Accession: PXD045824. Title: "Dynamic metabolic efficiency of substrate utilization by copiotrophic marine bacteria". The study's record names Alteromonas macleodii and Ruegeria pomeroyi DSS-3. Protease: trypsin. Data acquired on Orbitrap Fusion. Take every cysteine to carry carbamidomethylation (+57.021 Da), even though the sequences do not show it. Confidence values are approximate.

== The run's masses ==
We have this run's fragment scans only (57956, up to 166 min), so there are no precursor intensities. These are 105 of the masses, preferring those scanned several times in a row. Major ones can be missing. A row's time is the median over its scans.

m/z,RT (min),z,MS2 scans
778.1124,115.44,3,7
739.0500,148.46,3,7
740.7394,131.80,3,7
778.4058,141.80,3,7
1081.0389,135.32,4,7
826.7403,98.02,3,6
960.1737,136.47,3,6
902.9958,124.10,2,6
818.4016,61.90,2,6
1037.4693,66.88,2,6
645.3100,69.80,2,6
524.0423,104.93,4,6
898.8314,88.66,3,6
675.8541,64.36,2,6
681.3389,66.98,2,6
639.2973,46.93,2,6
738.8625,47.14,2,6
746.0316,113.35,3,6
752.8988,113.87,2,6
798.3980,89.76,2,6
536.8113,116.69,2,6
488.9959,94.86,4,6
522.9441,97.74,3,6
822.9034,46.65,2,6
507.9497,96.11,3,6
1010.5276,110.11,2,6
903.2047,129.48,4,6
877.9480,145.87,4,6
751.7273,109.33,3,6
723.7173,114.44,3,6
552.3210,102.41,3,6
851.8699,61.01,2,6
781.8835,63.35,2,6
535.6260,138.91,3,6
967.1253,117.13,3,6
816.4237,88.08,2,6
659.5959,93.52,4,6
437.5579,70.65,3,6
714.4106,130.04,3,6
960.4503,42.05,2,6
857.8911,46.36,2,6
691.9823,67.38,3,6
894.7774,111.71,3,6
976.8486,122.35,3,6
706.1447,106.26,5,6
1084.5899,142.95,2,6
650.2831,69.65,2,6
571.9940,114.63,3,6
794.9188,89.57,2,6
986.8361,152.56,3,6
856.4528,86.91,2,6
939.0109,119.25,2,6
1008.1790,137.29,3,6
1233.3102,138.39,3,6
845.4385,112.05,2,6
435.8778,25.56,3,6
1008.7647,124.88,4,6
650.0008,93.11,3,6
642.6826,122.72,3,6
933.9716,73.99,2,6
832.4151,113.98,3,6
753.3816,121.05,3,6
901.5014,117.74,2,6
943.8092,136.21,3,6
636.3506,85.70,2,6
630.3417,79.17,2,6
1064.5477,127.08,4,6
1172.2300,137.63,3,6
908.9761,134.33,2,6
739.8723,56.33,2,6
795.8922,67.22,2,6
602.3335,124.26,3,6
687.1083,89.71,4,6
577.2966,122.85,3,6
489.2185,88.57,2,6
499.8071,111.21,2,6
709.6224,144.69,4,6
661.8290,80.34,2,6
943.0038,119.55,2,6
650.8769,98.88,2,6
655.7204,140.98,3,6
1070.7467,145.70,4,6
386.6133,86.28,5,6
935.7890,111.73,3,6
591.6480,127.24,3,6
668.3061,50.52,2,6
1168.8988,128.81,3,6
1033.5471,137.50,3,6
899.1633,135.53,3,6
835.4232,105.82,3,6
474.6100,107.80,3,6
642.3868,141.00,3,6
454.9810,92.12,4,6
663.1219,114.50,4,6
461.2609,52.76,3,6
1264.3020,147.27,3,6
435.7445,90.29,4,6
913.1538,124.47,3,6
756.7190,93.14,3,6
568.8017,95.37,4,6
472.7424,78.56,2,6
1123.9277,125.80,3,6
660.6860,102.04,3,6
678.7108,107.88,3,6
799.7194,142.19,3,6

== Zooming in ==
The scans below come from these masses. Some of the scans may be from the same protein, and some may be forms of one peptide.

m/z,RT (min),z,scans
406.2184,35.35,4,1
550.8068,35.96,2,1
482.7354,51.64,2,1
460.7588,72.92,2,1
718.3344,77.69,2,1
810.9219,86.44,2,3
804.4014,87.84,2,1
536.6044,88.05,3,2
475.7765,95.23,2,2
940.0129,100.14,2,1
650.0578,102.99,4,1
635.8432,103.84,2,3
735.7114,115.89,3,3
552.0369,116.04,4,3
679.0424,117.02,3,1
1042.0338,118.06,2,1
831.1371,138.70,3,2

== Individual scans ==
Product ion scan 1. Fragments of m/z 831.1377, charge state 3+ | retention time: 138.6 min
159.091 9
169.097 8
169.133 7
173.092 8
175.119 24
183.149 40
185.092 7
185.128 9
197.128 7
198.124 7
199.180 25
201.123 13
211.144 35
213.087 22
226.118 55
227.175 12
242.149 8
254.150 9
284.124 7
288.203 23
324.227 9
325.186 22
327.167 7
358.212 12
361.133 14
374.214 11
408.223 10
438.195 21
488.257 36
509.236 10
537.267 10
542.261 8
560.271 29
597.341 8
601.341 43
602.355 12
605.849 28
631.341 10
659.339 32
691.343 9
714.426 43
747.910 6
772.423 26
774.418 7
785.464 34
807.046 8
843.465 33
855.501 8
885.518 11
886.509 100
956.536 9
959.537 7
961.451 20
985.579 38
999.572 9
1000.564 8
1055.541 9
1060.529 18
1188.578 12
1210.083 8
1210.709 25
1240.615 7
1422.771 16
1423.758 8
Fragment ions:
175.12 → y_1
374.21 → y_3
488.26 → y_4
601.34 → y_5
714.43 → y_6
785.46 → y_7
886.51 → y_8
985.58 → y_9
605.85 → y_11^2
1422.77 → y_13
227.18 → b_2
324.23 → b_3
597.34 → y_11-17^2
199.18 → a_2
169.10 → internal-AP
173.09 → internal-TA
183.15 → internal-IP-28
185.09 → internal-PD-28
185.13 → internal-IA
198.12 → internal-PQ-28
201.12 → internal-VT
211.14 → internal-IP
213.09 → internal-PD
226.12 → internal-PQ
284.12 → internal-APD
325.19 → internal-PQV
358.21 → internal-PIF
438.20 → internal-PDPQ
537.27 → internal-PDPQV
560.27 → internal-PIFSD
659.34 → internal-PIFSDV
Rank 1: LIPIFSDVIAPDPQVTALINAQR
Reliability: 99%
Protein: Sulfur oxidation B protein (soxB, Q5LUQ6)

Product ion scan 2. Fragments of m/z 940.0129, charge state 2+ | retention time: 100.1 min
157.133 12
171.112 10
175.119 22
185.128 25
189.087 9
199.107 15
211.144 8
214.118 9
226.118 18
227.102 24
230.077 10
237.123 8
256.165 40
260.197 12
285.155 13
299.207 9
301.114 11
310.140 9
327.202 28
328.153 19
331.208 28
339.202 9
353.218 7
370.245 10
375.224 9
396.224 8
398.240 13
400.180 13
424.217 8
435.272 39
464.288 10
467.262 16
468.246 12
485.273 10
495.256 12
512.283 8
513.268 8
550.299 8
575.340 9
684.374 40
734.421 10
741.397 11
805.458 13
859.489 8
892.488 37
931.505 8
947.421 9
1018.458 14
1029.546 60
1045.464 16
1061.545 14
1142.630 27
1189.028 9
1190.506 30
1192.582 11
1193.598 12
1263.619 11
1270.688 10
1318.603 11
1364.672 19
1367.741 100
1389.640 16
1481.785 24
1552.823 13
Fragment ions:
175.12 → y_1
435.27 → y_3
550.30 → y_4
734.42 → y_6
805.46 → y_7
892.49 → y_8
1029.55 → y_9
1142.63 → y_10
1270.69 → y_11
1367.74 → y_12
684.37 → y_12^2
1481.79 → y_13
741.40 → y_13^2
1552.82 → y_14
185.13 → b_2
256.17 → b_3
327.20 → b_4
398.24 → b_5
512.28 → b_6
495.26 → b_6-17
157.13 → a_2
299.21 → a_4
370.25 → a_5
931.51 → precursor-17^2
214.12 → internal-AAA
226.12 → internal-PQ
339.20 → internal-PQL
Rank 1: ALAAANPQLHSAALDFLR
Reliability: 99%
Protein: Histidinol-phosphatase (SPO2958, Q5LP90)
Another precursor seems to contribute: VADNITAMSDGNLTVDLK [z=2] - b_2 171.11, y_2 260.20, y_3 375.22, b_4 400.18, b_5 513.27, y_5 575.34, y_8 859.49, y_10 1061.55, y_11 1192.58, y_12 1263.62, y_13 1364.67

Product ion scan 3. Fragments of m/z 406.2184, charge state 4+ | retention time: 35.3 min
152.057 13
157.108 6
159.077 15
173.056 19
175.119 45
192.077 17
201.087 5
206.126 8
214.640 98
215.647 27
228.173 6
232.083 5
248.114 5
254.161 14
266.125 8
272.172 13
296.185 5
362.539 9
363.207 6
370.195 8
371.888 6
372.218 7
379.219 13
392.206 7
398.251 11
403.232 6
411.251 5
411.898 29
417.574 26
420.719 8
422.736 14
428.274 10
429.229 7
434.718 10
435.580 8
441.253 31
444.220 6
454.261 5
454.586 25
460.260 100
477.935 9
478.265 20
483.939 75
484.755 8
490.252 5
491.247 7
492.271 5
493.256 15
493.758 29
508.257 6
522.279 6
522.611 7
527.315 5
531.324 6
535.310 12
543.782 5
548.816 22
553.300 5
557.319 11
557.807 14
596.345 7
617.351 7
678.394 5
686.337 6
Fragment ions:
175.12 → y_1
215.65 → y_3^2
422.74 → y_7^2
371.89 → y_9^3
417.57 → y_10^3
441.25 → y_11^3
460.26 → y_12^3
483.94 → y_13^3
363.21 → y_13^4
522.28 → y_14^3
173.06 → b_2
157.11 → y_1-18
492.27 → y_8-17^2
548.82 → y_9-17^2
254.16 → internal-RP
266.13 → internal-GAH
372.22 → y_9^3+i
522.61 → y_14^3+i
Rank 1: GDAGAHLRPTTDRVR
Reliability: 99%
Protein: Methyltransferase, putative (SPO3738, Q5LM26)

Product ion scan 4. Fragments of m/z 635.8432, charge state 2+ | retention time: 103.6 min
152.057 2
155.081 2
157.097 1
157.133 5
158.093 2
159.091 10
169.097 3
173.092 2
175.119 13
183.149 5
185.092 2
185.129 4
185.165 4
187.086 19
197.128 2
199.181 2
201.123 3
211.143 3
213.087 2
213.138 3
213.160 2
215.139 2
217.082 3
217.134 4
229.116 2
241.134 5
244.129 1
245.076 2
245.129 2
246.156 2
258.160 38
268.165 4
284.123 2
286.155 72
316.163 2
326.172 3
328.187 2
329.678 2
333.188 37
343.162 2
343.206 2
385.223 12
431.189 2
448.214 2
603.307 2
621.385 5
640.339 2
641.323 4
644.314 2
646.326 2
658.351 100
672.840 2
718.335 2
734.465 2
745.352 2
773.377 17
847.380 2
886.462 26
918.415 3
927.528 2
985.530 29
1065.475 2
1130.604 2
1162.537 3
Fragment ions:
175.12 → y_1
333.19 → y_3
448.21 → y_4
658.35 → y_6
329.68 → y_6^2
773.38 → y_7
886.46 → y_8
985.53 → y_9
286.16 → b_2
385.22 → b_3
158.09 → y_1-17
316.16 → y_3-17
431.19 → y_4-17
640.34 → y_6-18
641.32 → y_6-17
258.16 → a_2
183.15 → internal-PI-28
185.09 → internal-DP-28
185.17 → internal-VL-28
201.12 → internal-LD-28
211.14 → internal-PI
213.09 → internal-DP
213.16 → internal-VL
229.12 → internal-LD
326.17 → internal-LDP
328.19 → internal-VLD
159.09 → W immonium
Rank 1: VWVLDPIDGTR
Reliability: 99%
Protein: Histidinol-phosphatase (SPO2958, Q5LP90)

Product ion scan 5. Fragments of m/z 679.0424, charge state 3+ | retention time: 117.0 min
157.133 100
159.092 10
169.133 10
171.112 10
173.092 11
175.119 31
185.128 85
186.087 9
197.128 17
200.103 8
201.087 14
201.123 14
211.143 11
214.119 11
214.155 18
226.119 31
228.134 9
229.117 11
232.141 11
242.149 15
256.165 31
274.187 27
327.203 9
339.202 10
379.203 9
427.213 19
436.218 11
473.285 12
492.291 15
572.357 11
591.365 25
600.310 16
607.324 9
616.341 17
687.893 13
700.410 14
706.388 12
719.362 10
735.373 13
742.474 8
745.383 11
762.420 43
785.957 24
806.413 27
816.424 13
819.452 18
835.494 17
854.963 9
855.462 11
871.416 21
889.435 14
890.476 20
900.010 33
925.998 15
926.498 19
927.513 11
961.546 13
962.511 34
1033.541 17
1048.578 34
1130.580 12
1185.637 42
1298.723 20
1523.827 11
Against scan 2, this peptide measures about 156.09 Da heavier. The peaks in common include that scan's b_2, b_3 and b_4. Shifted by that mass: that scan's y_3 to 591.37 (y_5 here), y_4 to 706.39 (y_6 here), y_7 to 961.55 (y_9 here), y_8 to 1048.58 (y_10 here), y_9 to 1185.64 (y_11 here).
Fragment ions:
591.37 → y_5
706.39 → y_6
961.55 → y_9
1048.58 → y_10
1185.64 → y_11
1298.72 → y_12
1523.83 → y_14
762.42 → y_14^2
854.96 → y_16^2
890.48 → y_17^2
926.00 → y_18^2
185.13 → b_2
256.17 → b_3
327.20 → b_4
600.31 → b_13-17^2
157.13 → a_2
186.09 → internal-AN
201.12 → internal-LD-28
214.12 → internal-AAA
214.16 → internal-QL-28
226.12 → internal-PQ
229.12 → internal-LD
242.15 → internal-QL
339.20 → internal-PQL
855.46 → y_16^2+i
926.50 → y_18^2+i
Rank 1: ALAAANPQLHSAALDFLRGV
Reliability: 99%
Protein: Histidinol-phosphatase (SPO2958, Q5LP90)

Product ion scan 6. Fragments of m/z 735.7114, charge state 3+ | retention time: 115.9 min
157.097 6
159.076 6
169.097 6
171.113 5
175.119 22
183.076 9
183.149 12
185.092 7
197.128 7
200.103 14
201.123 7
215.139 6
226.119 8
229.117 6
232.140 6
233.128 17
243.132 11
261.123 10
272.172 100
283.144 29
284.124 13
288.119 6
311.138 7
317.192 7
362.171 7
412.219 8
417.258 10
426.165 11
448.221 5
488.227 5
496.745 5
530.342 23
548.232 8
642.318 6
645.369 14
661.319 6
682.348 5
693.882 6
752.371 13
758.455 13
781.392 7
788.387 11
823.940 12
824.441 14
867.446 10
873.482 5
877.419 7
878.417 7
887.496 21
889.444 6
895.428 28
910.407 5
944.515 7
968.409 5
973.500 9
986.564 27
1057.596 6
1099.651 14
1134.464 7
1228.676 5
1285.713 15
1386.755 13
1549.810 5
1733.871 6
Fragment ions:
175.12 → y_1
317.19 → y_3
873.48 → y_8
944.52 → y_9
1057.60 → y_10
889.44 → y_16^2
973.50 → y_18^2
243.13 → y_5-18^2
Rank 1: MKPADFTDLEIAEKLADAAR
Reliability: 90%
Protein: Histidinol-phosphatase (SPO2958, Q5LP90)
Another precursor seems to contribute: FYDLNKNPIVSPYTGEIVELDLGKGR [z=4] - y_2 232.14, b_2 311.14, y_4 417.26, b_3 426.17, y_5 530.34, y_6 645.37, y_7 758.46, b_6 781.39, y_8 887.50, b_7 895.43, y_9 986.56, y_10 1099.65, y_12 1285.71, y_13 1386.76

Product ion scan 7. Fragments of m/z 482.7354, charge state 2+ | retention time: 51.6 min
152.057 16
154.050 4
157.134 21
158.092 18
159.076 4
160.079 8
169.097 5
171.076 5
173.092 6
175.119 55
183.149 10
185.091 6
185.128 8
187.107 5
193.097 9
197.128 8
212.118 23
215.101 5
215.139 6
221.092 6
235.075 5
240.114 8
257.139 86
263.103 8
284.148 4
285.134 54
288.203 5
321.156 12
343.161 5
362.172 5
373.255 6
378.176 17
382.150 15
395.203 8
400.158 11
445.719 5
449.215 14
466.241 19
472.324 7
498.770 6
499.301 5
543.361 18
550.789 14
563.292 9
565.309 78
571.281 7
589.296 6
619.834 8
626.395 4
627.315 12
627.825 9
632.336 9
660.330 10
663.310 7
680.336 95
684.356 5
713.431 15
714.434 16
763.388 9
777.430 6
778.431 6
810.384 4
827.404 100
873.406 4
Fragment ions:
175.12 → y_1
395.20 → y_3
466.24 → y_4
565.31 → y_5
680.34 → y_6
827.40 → y_7
285.13 → b_2
400.16 → b_3
158.09 → y_1-17
321.16 → y_2-17
378.18 → y_3-17
449.22 → y_4-17
663.31 → y_6-17
810.38 → y_7-17
382.15 → b_3-18
257.14 → a_2
187.11 → internal-DV-28
193.10 → internal-GY-28
215.10 → internal-DV
221.09 → internal-GY
263.10 → internal-FD
343.16 → internal-DVAG
362.17 → internal-FDV
Rank 1: HFDVAGYR
Reliability: 99%
Protein: Acetamidase/formamidase family protein (SPO1834, Q5LSD4)

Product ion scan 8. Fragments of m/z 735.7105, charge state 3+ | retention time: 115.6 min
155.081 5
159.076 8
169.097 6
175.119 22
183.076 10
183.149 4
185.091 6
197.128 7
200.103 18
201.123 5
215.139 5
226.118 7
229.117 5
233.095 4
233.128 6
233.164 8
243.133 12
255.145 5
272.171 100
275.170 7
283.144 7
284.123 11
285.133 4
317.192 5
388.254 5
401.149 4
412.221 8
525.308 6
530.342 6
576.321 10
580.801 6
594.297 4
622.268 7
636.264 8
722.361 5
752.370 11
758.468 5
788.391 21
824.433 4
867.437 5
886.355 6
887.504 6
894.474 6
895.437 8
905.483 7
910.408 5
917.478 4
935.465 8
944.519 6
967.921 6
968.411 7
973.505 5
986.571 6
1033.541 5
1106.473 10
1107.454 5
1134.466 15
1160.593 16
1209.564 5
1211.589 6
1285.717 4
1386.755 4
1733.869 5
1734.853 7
Same precursor as scan 6 and at about the same time. The peaks in common include scan 6's y_1, y_3, y_9 and y_18^2.
Fragment ions:
175.12 → y_1
317.19 → y_3
944.52 → y_9
973.51 → y_18^2
Rank 1: MKPADFTDLEIAEKLADAAR
Reliability: 60%
Other contenders: other (prob. 40%)
Protein: Histidinol-phosphatase (SPO2958, Q5LP90), if the peptide is right
Another precursor seems to contribute: FYDLNKNPIVSPYTGEIVELDLGKGR [z=4] - y_5 530.34, b_7 895.44, y_12 1285.72, y_13 1386.76

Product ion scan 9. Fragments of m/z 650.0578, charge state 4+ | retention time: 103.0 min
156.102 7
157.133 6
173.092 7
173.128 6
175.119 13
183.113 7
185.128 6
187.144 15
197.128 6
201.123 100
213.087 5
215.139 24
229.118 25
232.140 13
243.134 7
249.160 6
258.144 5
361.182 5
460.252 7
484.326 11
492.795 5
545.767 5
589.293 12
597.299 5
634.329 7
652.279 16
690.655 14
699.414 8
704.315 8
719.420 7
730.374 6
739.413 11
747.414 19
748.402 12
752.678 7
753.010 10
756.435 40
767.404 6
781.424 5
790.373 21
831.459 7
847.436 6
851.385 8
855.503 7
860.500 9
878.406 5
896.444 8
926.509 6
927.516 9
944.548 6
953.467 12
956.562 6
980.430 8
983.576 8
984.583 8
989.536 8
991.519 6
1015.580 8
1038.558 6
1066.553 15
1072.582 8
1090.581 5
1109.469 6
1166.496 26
Fragment ions:
175.12 → y_1
232.14 → y_2
361.18 → y_3
460.25 → y_4
589.29 → y_5
704.32 → y_6
851.39 → y_7
980.43 → y_8
1109.47 → y_9
1166.50 → y_10
652.28 → y_11^2
690.66 → y_18^3
752.68 → y_20^3
790.37 → y_21^3
229.12 → b_2
991.52 → b_9-18
201.12 → a_2
157.13 → internal-LA-28
185.13 → internal-LA
213.09 → internal-PD
753.01 → y_20^3+i
Rank 1: DILADLRPDDGIHGEEFDEVEGR
Reliability: 99%
Protein: Histidinol-phosphatase (SPO2958, Q5LP90)
Another precursor seems to contribute: GRLYGSILETVGNTPVIR [z=3] - y_4 484.33, b_6 634.33, y_6 699.41, b_7 747.41, y_7 756.44, y_8 855.50, b_8 860.50, b_9 989.54, b_10 1090.58

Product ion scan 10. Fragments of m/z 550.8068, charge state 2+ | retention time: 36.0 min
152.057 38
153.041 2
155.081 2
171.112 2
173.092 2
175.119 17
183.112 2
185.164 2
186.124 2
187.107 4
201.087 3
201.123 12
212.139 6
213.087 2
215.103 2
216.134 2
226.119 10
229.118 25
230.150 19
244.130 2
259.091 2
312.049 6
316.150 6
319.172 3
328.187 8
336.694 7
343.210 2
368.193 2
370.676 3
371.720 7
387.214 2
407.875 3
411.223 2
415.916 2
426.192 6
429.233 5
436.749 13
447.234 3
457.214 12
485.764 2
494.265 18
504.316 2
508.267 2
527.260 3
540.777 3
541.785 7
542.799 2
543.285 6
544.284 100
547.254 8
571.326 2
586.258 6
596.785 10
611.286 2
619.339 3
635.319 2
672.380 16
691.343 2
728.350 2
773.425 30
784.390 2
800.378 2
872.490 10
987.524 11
Fragment ions:
175.12 → y_1
319.17 → y_3
447.23 → y_4
544.28 → y_5
672.38 → y_6
336.69 → y_6^2
773.43 → y_7
387.21 → y_7^2
872.49 → y_8
436.75 → y_8^2
987.52 → y_9
494.27 → y_9^2
229.12 → b_2
328.19 → b_3
429.23 → b_4
527.26 → y_5-17
411.22 → b_4-18
201.12 → a_2
187.11 → internal-DV-28
212.14 → internal-TK-18
215.10 → internal-DV
226.12 → internal-PQ
230.15 → internal-TK
316.15 → internal-DVT
Rank 1: IDVTKPQGSR
Reliability: 99%
Protein: Sulfur oxidation B protein (soxB, Q5LUQ6)

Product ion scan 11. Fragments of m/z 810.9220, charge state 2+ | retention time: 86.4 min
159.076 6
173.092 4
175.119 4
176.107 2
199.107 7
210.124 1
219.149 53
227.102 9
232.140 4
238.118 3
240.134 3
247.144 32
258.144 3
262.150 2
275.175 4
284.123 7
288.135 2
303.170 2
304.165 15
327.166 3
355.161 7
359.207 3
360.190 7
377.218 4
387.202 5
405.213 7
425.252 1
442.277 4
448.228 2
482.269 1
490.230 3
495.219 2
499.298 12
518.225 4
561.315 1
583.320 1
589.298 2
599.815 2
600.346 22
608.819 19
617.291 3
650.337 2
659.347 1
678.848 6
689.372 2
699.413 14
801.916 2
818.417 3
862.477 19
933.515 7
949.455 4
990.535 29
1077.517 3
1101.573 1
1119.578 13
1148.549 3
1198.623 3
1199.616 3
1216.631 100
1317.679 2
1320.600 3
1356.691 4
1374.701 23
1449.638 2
Fragment ions:
175.12 → y_1
232.14 → y_2
442.28 → y_4
499.30 → y_5
600.35 → y_6
699.41 → y_7
862.48 → y_8
933.52 → y_9
990.54 → y_10
1119.58 → y_11
1216.63 → y_12
608.82 → y_12^2
1317.68 → y_13
659.35 → y_13^2
1374.70 → y_14
247.14 → b_2
304.17 → b_3
405.21 → b_4
425.25 → y_4-17
482.27 → y_5-17
583.32 → y_6-17
1101.57 → y_11-18
1198.62 → y_12-18
599.82 → y_12-18^2
650.34 → y_13-18^2
1356.69 → y_14-18
678.85 → y_14-18^2
387.20 → b_4-18
219.15 → a_2
377.22 → a_4
801.92 → precursor-18^2
159.08 → internal-GT
199.11 → internal-TP
227.10 → internal-PE
240.13 → internal-VGT-18
258.14 → internal-VGT
284.12 → internal-PEG
355.16 → internal-PEGA
518.23 → internal-PEGAY
617.29 → internal-PEGAYV
1199.62 → y_12-18+i
Rank 1: FVGTPEGAYVTGPLGR
Reliability: 99%
Protein: Histidinol-phosphatase (SPO2958, Q5LP90)
Another precursor seems to contribute: TAEGDAQMEQLWSR [z=2] - b_2 173.09, y_2 262.15, y_3 448.23, y_4 561.32, y_5 689.37, y_6 818.42, y_7 949.46, y_8 1077.52, y_9 1148.55, y_11 1320.60, y_12 1449.64

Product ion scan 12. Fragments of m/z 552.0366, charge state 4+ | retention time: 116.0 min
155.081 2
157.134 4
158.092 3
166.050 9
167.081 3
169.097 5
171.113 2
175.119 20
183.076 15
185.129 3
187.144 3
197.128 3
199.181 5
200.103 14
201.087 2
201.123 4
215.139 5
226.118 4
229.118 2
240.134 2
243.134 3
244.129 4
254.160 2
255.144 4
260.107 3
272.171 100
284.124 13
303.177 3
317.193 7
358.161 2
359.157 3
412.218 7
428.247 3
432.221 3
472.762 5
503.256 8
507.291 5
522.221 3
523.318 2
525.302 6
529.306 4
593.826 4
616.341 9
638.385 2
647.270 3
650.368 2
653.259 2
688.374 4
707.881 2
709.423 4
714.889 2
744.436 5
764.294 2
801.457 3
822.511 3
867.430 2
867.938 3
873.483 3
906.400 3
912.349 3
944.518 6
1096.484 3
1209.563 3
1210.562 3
The same neutral mass as scan 6, at another charge and at about the same time. The peaks in common include that scan's y_1, y_3, y_8 and y_9.
Fragment ions:
175.12 → y_1
317.19 → y_3
432.22 → y_4
503.26 → y_5
616.34 → y_6
744.44 → y_7
873.48 → y_8
944.52 → y_9
472.76 → y_9^2
529.31 → y_10^2
593.83 → y_11^2
650.37 → y_12^2
707.88 → y_13^2
906.40 → b_8
158.09 → y_1-17
284.12 → internal-PAD
358.16 → internal-DLE
412.22 → internal-KPAD
647.27 → internal-PADFTD
Rank 1: MKPADFTDLEIAEKLADAAR
Reliability: 99%
Protein: Histidinol-phosphatase (SPO2958, Q5LP90)

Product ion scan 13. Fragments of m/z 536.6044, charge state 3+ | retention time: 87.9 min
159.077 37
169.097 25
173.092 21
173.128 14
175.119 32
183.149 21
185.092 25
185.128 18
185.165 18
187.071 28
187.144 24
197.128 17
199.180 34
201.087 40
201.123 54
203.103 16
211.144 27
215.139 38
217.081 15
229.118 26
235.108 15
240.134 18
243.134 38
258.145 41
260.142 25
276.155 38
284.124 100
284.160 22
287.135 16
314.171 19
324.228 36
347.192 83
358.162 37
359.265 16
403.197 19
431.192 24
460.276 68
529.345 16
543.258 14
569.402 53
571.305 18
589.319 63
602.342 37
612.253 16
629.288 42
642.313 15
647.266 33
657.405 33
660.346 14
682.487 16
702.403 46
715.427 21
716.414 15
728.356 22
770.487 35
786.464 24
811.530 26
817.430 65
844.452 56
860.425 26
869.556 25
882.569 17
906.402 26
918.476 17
Against scan 6, the neutral mass is about 597.32 Da lighter. Shifted by that mass: scan 6's y_8 to 276.16 (y_2 here), y_9 to 347.19 (y_3 here), y_10 to 460.28 (y_4 here).
Fragment ions:
276.16 → y_2
347.19 → y_3
460.28 → y_4
589.32 → y_5
702.40 → y_6
817.43 → y_7
918.48 → y_8
260.14 → b_2
543.26 → b_5
906.40 → b_8
258.15 → y_2-18
571.31 → y_5-18
284.12 → internal-PAD
314.17 → internal-EIA
358.16 → internal-DLE
431.19 → internal-PADF
647.27 → internal-PADFTD
Rank 1: MKPADFTDLEIAEK
Reliability: 99%
Protein: Histidinol-phosphatase (SPO2958, Q5LP90)
Another precursor seems to contribute: AKADENVAELPILVK [z=3] - y_3 359.27, y_5 569.40, b_6 629.29, y_6 682.49, b_7 728.36, y_7 811.53, y_8 882.57

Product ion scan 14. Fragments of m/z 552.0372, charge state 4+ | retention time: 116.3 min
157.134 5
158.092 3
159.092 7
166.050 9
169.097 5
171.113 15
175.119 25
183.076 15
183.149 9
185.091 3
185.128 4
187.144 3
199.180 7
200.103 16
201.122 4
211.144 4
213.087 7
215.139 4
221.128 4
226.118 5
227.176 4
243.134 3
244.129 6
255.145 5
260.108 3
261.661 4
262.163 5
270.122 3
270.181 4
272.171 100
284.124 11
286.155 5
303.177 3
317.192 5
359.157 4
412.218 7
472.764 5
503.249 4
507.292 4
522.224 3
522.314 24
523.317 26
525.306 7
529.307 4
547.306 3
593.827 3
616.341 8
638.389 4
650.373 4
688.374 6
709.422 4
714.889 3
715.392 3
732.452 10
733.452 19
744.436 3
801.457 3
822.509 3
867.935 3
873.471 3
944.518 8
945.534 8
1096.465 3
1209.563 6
Same precursor as scan 12 and at about the same time. Shared peaks include that scan's y_6, y_7, y_8, y_9, y_9^2, y_10^2, y_11^2 and y_12^2.
Fragment ions:
175.12 → y_1
317.19 → y_3
503.25 → y_5
616.34 → y_6
744.44 → y_7
873.47 → y_8
944.52 → y_9
472.76 → y_9^2
529.31 → y_10^2
593.83 → y_11^2
650.37 → y_12^2
158.09 → y_1-17
Rank 1: MKPADFTDLEIAEKLADAAR
Reliability: 90%
Protein: Histidinol-phosphatase (SPO2958, Q5LP90)

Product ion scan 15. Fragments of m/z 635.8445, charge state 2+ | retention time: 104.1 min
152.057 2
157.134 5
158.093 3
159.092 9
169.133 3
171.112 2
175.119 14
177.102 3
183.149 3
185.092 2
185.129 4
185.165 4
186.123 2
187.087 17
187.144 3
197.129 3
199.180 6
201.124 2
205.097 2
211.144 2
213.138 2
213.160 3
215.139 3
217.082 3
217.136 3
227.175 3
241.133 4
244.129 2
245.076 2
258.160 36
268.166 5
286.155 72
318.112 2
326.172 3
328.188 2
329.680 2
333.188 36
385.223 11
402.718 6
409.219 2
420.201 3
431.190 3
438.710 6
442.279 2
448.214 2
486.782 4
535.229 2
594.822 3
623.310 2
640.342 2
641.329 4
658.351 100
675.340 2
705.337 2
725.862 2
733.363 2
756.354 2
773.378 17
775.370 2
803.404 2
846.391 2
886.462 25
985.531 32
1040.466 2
Same precursor as scan 4. The peaks in common include scan 4's y_1, y_3, y_4, y_6, y_6^2, y_7, y_8 and y_9.
Fragment ions:
175.12 → y_1
333.19 → y_3
448.21 → y_4
658.35 → y_6
329.68 → y_6^2
773.38 → y_7
886.46 → y_8
985.53 → y_9
286.16 → b_2
385.22 → b_3
158.09 → y_1-17
431.19 → y_4-17
640.34 → y_6-18
641.33 → y_6-17
756.35 → y_7-17
258.16 → a_2
183.15 → internal-PI-28
185.17 → internal-VL-28
211.14 → internal-PI
213.16 → internal-VL
326.17 → internal-LDP
328.19 → internal-VLD
159.09 → W immonium
Rank 1: VWVLDPIDGTR
Reliability: 99%
Protein: Histidinol-phosphatase (SPO2958, Q5LP90)

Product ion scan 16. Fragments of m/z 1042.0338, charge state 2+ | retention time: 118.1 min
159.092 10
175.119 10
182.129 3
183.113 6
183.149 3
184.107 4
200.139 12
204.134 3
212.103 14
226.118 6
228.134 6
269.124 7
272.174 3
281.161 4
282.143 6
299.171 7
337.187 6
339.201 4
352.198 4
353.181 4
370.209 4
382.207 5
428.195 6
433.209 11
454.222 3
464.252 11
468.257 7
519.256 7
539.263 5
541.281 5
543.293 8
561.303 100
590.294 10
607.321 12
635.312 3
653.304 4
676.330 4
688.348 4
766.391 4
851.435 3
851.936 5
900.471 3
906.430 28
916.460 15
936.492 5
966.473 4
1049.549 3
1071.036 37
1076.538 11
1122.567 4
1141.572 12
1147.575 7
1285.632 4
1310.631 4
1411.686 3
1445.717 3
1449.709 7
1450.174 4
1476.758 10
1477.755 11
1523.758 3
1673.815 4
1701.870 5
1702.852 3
Fragment ions:
204.13 → y_2
464.25 → y_4
561.30 → y_5
676.33 → y_6
936.49 → y_8
1049.55 → y_9
1476.76 → y_13
1701.87 → y_16
851.44 → y_16^2
382.21 → b_4
607.32 → b_7
1147.58 → b_12
519.26 → b_6-17
590.29 → b_7-17
226.12 → internal-PGA
269.12 → internal-GPN
428.20 → internal-PCGL
541.28 → internal-PCGLI
688.35 → internal-PCGLIF
851.94 → y_16^2+i
1477.76 → y_13+i
Rank 1: LGPNPGAPCGLIFLDPPYGK
Reliability: 90%
Protein: Methyltransferase, putative (SPO3738, Q5LM26)

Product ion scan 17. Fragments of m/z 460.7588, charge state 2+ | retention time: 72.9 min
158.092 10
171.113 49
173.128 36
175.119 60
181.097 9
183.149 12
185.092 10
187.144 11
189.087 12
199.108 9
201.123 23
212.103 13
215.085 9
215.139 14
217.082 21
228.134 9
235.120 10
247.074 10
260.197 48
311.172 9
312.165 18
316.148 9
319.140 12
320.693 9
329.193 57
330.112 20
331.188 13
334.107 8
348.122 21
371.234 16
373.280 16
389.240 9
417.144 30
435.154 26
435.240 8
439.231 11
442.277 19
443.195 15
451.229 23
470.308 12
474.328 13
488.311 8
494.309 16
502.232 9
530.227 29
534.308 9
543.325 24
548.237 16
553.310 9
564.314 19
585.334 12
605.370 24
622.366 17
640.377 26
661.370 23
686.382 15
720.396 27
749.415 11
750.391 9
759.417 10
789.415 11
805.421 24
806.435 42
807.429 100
Fragment ions:
260.20 → y_2
373.28 → y_3
474.33 → y_4
605.37 → y_5
720.40 → y_6
807.43 → y_7
201.12 → b_2
316.15 → b_3
548.24 → b_5
789.42 → y_7-18
530.23 → b_5-18
173.13 → a_2
330.11 → internal-DMT-18
334.11 → internal-SDM
348.12 → internal-DMT
435.15 → internal-SDMT
Rank 1: ISDMTLLK
Reliability: 95%
Protein: Sulfur oxidation B protein (soxB, Q5LUQ6)
Another precursor seems to contribute: IGNFVEIK [z=2] - b_2 171.11, y_3 389.24, y_4 488.31, y_6 749.42, y_7 806.44

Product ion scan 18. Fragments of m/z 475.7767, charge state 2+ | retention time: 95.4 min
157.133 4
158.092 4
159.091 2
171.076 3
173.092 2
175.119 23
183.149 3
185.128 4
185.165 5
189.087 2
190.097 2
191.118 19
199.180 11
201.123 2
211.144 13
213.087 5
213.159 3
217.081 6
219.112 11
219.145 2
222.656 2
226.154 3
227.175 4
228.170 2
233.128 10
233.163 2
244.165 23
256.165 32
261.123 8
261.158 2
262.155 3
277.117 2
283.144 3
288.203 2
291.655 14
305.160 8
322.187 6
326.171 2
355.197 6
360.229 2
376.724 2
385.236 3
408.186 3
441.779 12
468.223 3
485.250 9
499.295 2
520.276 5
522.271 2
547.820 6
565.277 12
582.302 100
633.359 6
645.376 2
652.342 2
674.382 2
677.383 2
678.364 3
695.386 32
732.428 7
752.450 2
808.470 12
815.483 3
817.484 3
Fragment ions:
175.12 → y_1
322.19 → y_2
485.25 → y_3
582.30 → y_4
291.66 → y_4^2
695.39 → y_5
808.47 → y_6
256.17 → b_3
158.09 → y_1-17
305.16 → y_2-17
468.22 → y_3-17
565.28 → y_4-17
283.14 → y_4-17^2
678.36 → y_5-17
228.17 → a_3
157.13 → internal-AI-28
183.15 → internal-LP-28
185.13 → internal-AI
199.18 → internal-IL-28
211.14 → internal-LP
227.18 → internal-IL
233.13 → internal-PY-28
261.12 → internal-PY
Rank 1: AAILPYFR
Reliability: 99%
Protein: Histidinol-phosphatase (SPO2958, Q5LP90)

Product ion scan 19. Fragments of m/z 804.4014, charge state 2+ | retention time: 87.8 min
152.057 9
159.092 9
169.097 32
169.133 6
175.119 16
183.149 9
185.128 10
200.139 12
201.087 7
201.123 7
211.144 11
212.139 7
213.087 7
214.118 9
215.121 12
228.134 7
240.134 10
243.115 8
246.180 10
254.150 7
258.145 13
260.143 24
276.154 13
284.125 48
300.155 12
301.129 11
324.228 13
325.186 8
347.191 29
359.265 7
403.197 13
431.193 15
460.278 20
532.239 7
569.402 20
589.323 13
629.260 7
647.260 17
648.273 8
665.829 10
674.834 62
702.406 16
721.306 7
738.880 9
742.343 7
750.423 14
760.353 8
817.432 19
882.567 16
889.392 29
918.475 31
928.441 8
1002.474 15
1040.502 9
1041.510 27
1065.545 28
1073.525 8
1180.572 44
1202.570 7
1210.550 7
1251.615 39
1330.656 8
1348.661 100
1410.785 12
The same neutral mass as scan 13, at another charge and at about the same time. The peaks in common include that scan's b_2, y_2, y_3, y_4, y_5, y_6, y_7 and y_8.
Fragment ions:
276.15 → y_2
347.19 → y_3
460.28 → y_4
589.32 → y_5
702.41 → y_6
817.43 → y_7
918.48 → y_8
1065.55 → y_9
1180.57 → y_10
1251.62 → y_11
1348.66 → y_12
674.83 → y_12^2
738.88 → y_13^2
260.14 → b_2
258.15 → y_2-18
1330.66 → y_12-18
665.83 → y_12-18^2
243.12 → b_2-17
1002.47 → b_9-17
169.10 → internal-PA
185.13 → internal-IA
201.09 → internal-AE
284.13 → internal-PAD
431.19 → internal-PADF
532.24 → internal-PADFT
Rank 1: MKPADFTDLEIAEK
Reliability: 99%
Protein: Histidinol-phosphatase (SPO2958, Q5LP90)

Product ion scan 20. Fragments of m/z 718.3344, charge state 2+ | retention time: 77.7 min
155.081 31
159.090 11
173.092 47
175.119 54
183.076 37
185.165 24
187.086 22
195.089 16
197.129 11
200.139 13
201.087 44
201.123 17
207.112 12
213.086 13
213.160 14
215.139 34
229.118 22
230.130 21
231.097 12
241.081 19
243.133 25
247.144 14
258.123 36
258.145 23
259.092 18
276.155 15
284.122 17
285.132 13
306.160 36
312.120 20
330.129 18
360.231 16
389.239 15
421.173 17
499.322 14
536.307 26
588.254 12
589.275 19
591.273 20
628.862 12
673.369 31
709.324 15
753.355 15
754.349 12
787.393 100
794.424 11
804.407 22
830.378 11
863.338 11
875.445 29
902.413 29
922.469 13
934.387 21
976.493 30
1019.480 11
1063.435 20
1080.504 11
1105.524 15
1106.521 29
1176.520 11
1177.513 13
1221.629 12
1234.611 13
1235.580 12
Fragment ions:
175.12 → y_1
591.27 → y_5
787.39 → y_7
902.41 → y_8
229.12 → b_2
201.12 → a_2
421.17 → internal-DTGF
Rank 1: LDTGFDPVTEADR
Reliability: 90%
Protein: Histidinol-phosphatase (SPO2958, Q5LP90)
Another precursor seems to contribute: EAEETAMHFLEK [z=2] - b_2 201.09, y_2 276.16, b_3 330.13, y_3 389.24, y_4 536.31, y_5 673.37, y_6 804.41, y_7 875.45, y_8 976.49

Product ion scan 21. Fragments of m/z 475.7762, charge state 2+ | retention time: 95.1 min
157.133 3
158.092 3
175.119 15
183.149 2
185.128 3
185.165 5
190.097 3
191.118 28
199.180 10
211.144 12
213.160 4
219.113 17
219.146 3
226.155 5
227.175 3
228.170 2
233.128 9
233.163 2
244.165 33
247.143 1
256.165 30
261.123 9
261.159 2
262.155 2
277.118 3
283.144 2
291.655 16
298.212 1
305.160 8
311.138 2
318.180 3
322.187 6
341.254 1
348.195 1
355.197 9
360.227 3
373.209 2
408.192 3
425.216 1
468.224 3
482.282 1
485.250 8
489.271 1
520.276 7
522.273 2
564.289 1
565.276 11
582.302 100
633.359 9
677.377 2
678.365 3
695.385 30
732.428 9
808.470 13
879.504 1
The same precursor as scan 18 and at about the same time. Shared peaks include that scan's b_3, y_1, y_2, y_3, y_4, y_4^2, y_5 and y_6.
Fragment ions:
175.12 → y_1
322.19 → y_2
485.25 → y_3
582.30 → y_4
291.66 → y_4^2
695.39 → y_5
348.20 → y_5^2
808.47 → y_6
879.50 → y_7
256.17 → b_3
158.09 → y_1-17
305.16 → y_2-17
468.22 → y_3-17
564.29 → y_4-18
565.28 → y_4-17
283.14 → y_4-17^2
678.37 → y_5-17
228.17 → a_3
157.13 → internal-AI-28
183.15 → internal-LP-28
185.13 → internal-AI
199.18 → internal-IL-28
211.14 → internal-LP
227.18 → internal-IL
233.13 → internal-PY-28
261.12 → internal-PY
298.21 → internal-AIL
311.14 → internal-YF
408.19 → internal-PYF
Rank 1: AAILPYFR
Reliability: 99%
Protein: Histidinol-phosphatase (SPO2958, Q5LP90)
Another precursor seems to contribute: AFVLFEPK [z=2] - b_2 219.11, y_2 244.17, b_3 318.18, y_3 373.21, y_4 520.28, y_5 633.36, y_6 732.43

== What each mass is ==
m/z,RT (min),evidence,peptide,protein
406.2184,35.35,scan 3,GDAGAHLRPTTDRVR,"Methyltransferase, putative (Q5LM26)"
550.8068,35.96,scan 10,IDVTKPQGSR,soxB
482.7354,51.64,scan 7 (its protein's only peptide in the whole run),HFDVAGYR,Acetamidase/formamidase family protein (Q5LSD4) (rests on one peptide)
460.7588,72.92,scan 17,ISDMTLLK,soxB
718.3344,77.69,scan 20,LDTGFDPVTEADR,Histidinol-phosphatase (Q5LP90)
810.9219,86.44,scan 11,FVGTPEGAYVTGPLGR,Histidinol-phosphatase (Q5LP90)
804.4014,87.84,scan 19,MKPADFTDLEIAEK,Histidinol-phosphatase (Q5LP90)
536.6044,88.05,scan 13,MKPADFTDLEIAEK,Histidinol-phosphatase (Q5LP90)
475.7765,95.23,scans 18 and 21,AAILPYFR,Histidinol-phosphatase (Q5LP90)
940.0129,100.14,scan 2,ALAAANPQLHSAALDFLR,Histidinol-phosphatase (Q5LP90)
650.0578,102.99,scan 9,DILADLRPDDGIHGEEFDEVEGR,Histidinol-phosphatase (Q5LP90)
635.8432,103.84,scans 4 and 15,VWVLDPIDGTR,Histidinol-phosphatase (Q5LP90)
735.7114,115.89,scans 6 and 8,MKPADFTDLEIAEKLADAAR,Histidinol-phosphatase (Q5LP90)
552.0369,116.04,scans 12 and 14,MKPADFTDLEIAEKLADAAR,Histidinol-phosphatase (Q5LP90)
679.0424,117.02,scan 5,ALAAANPQLHSAALDFLRGV,Histidinol-phosphatase (Q5LP90)
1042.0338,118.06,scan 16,LGPNPGAPCGLIFLDPPYGK,"Methyltransferase, putative (Q5LM26)"
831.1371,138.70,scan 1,LIPIFSDVIAPDPQVTALINAQR,soxB

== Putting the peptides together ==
- Scans 1, 10 and 17: 3 peptides of Sulfur oxidation B protein (soxB, Q5LUQ6). These scans cover residues 349-371 and 495-512 of its 567 residues.
- Scans 2, 4, 5, 6, 9, 11, 12, 13, 14, 15, 18, 19, 20 and 21: 9 peptides of Histidinol-phosphatase (SPO2958, Q5LP90). These scans cover residues 1-28, 38-50, 58-80, 84-94, 129-144 and 244-263 of its 263 residues. Scan 8 may belong here too.
- Scans 3 and 16: 2 peptides of Methyltransferase, putative (SPO3738, Q5LM26). These scans cover residues 19-33 and 109-128 of its 186 residues.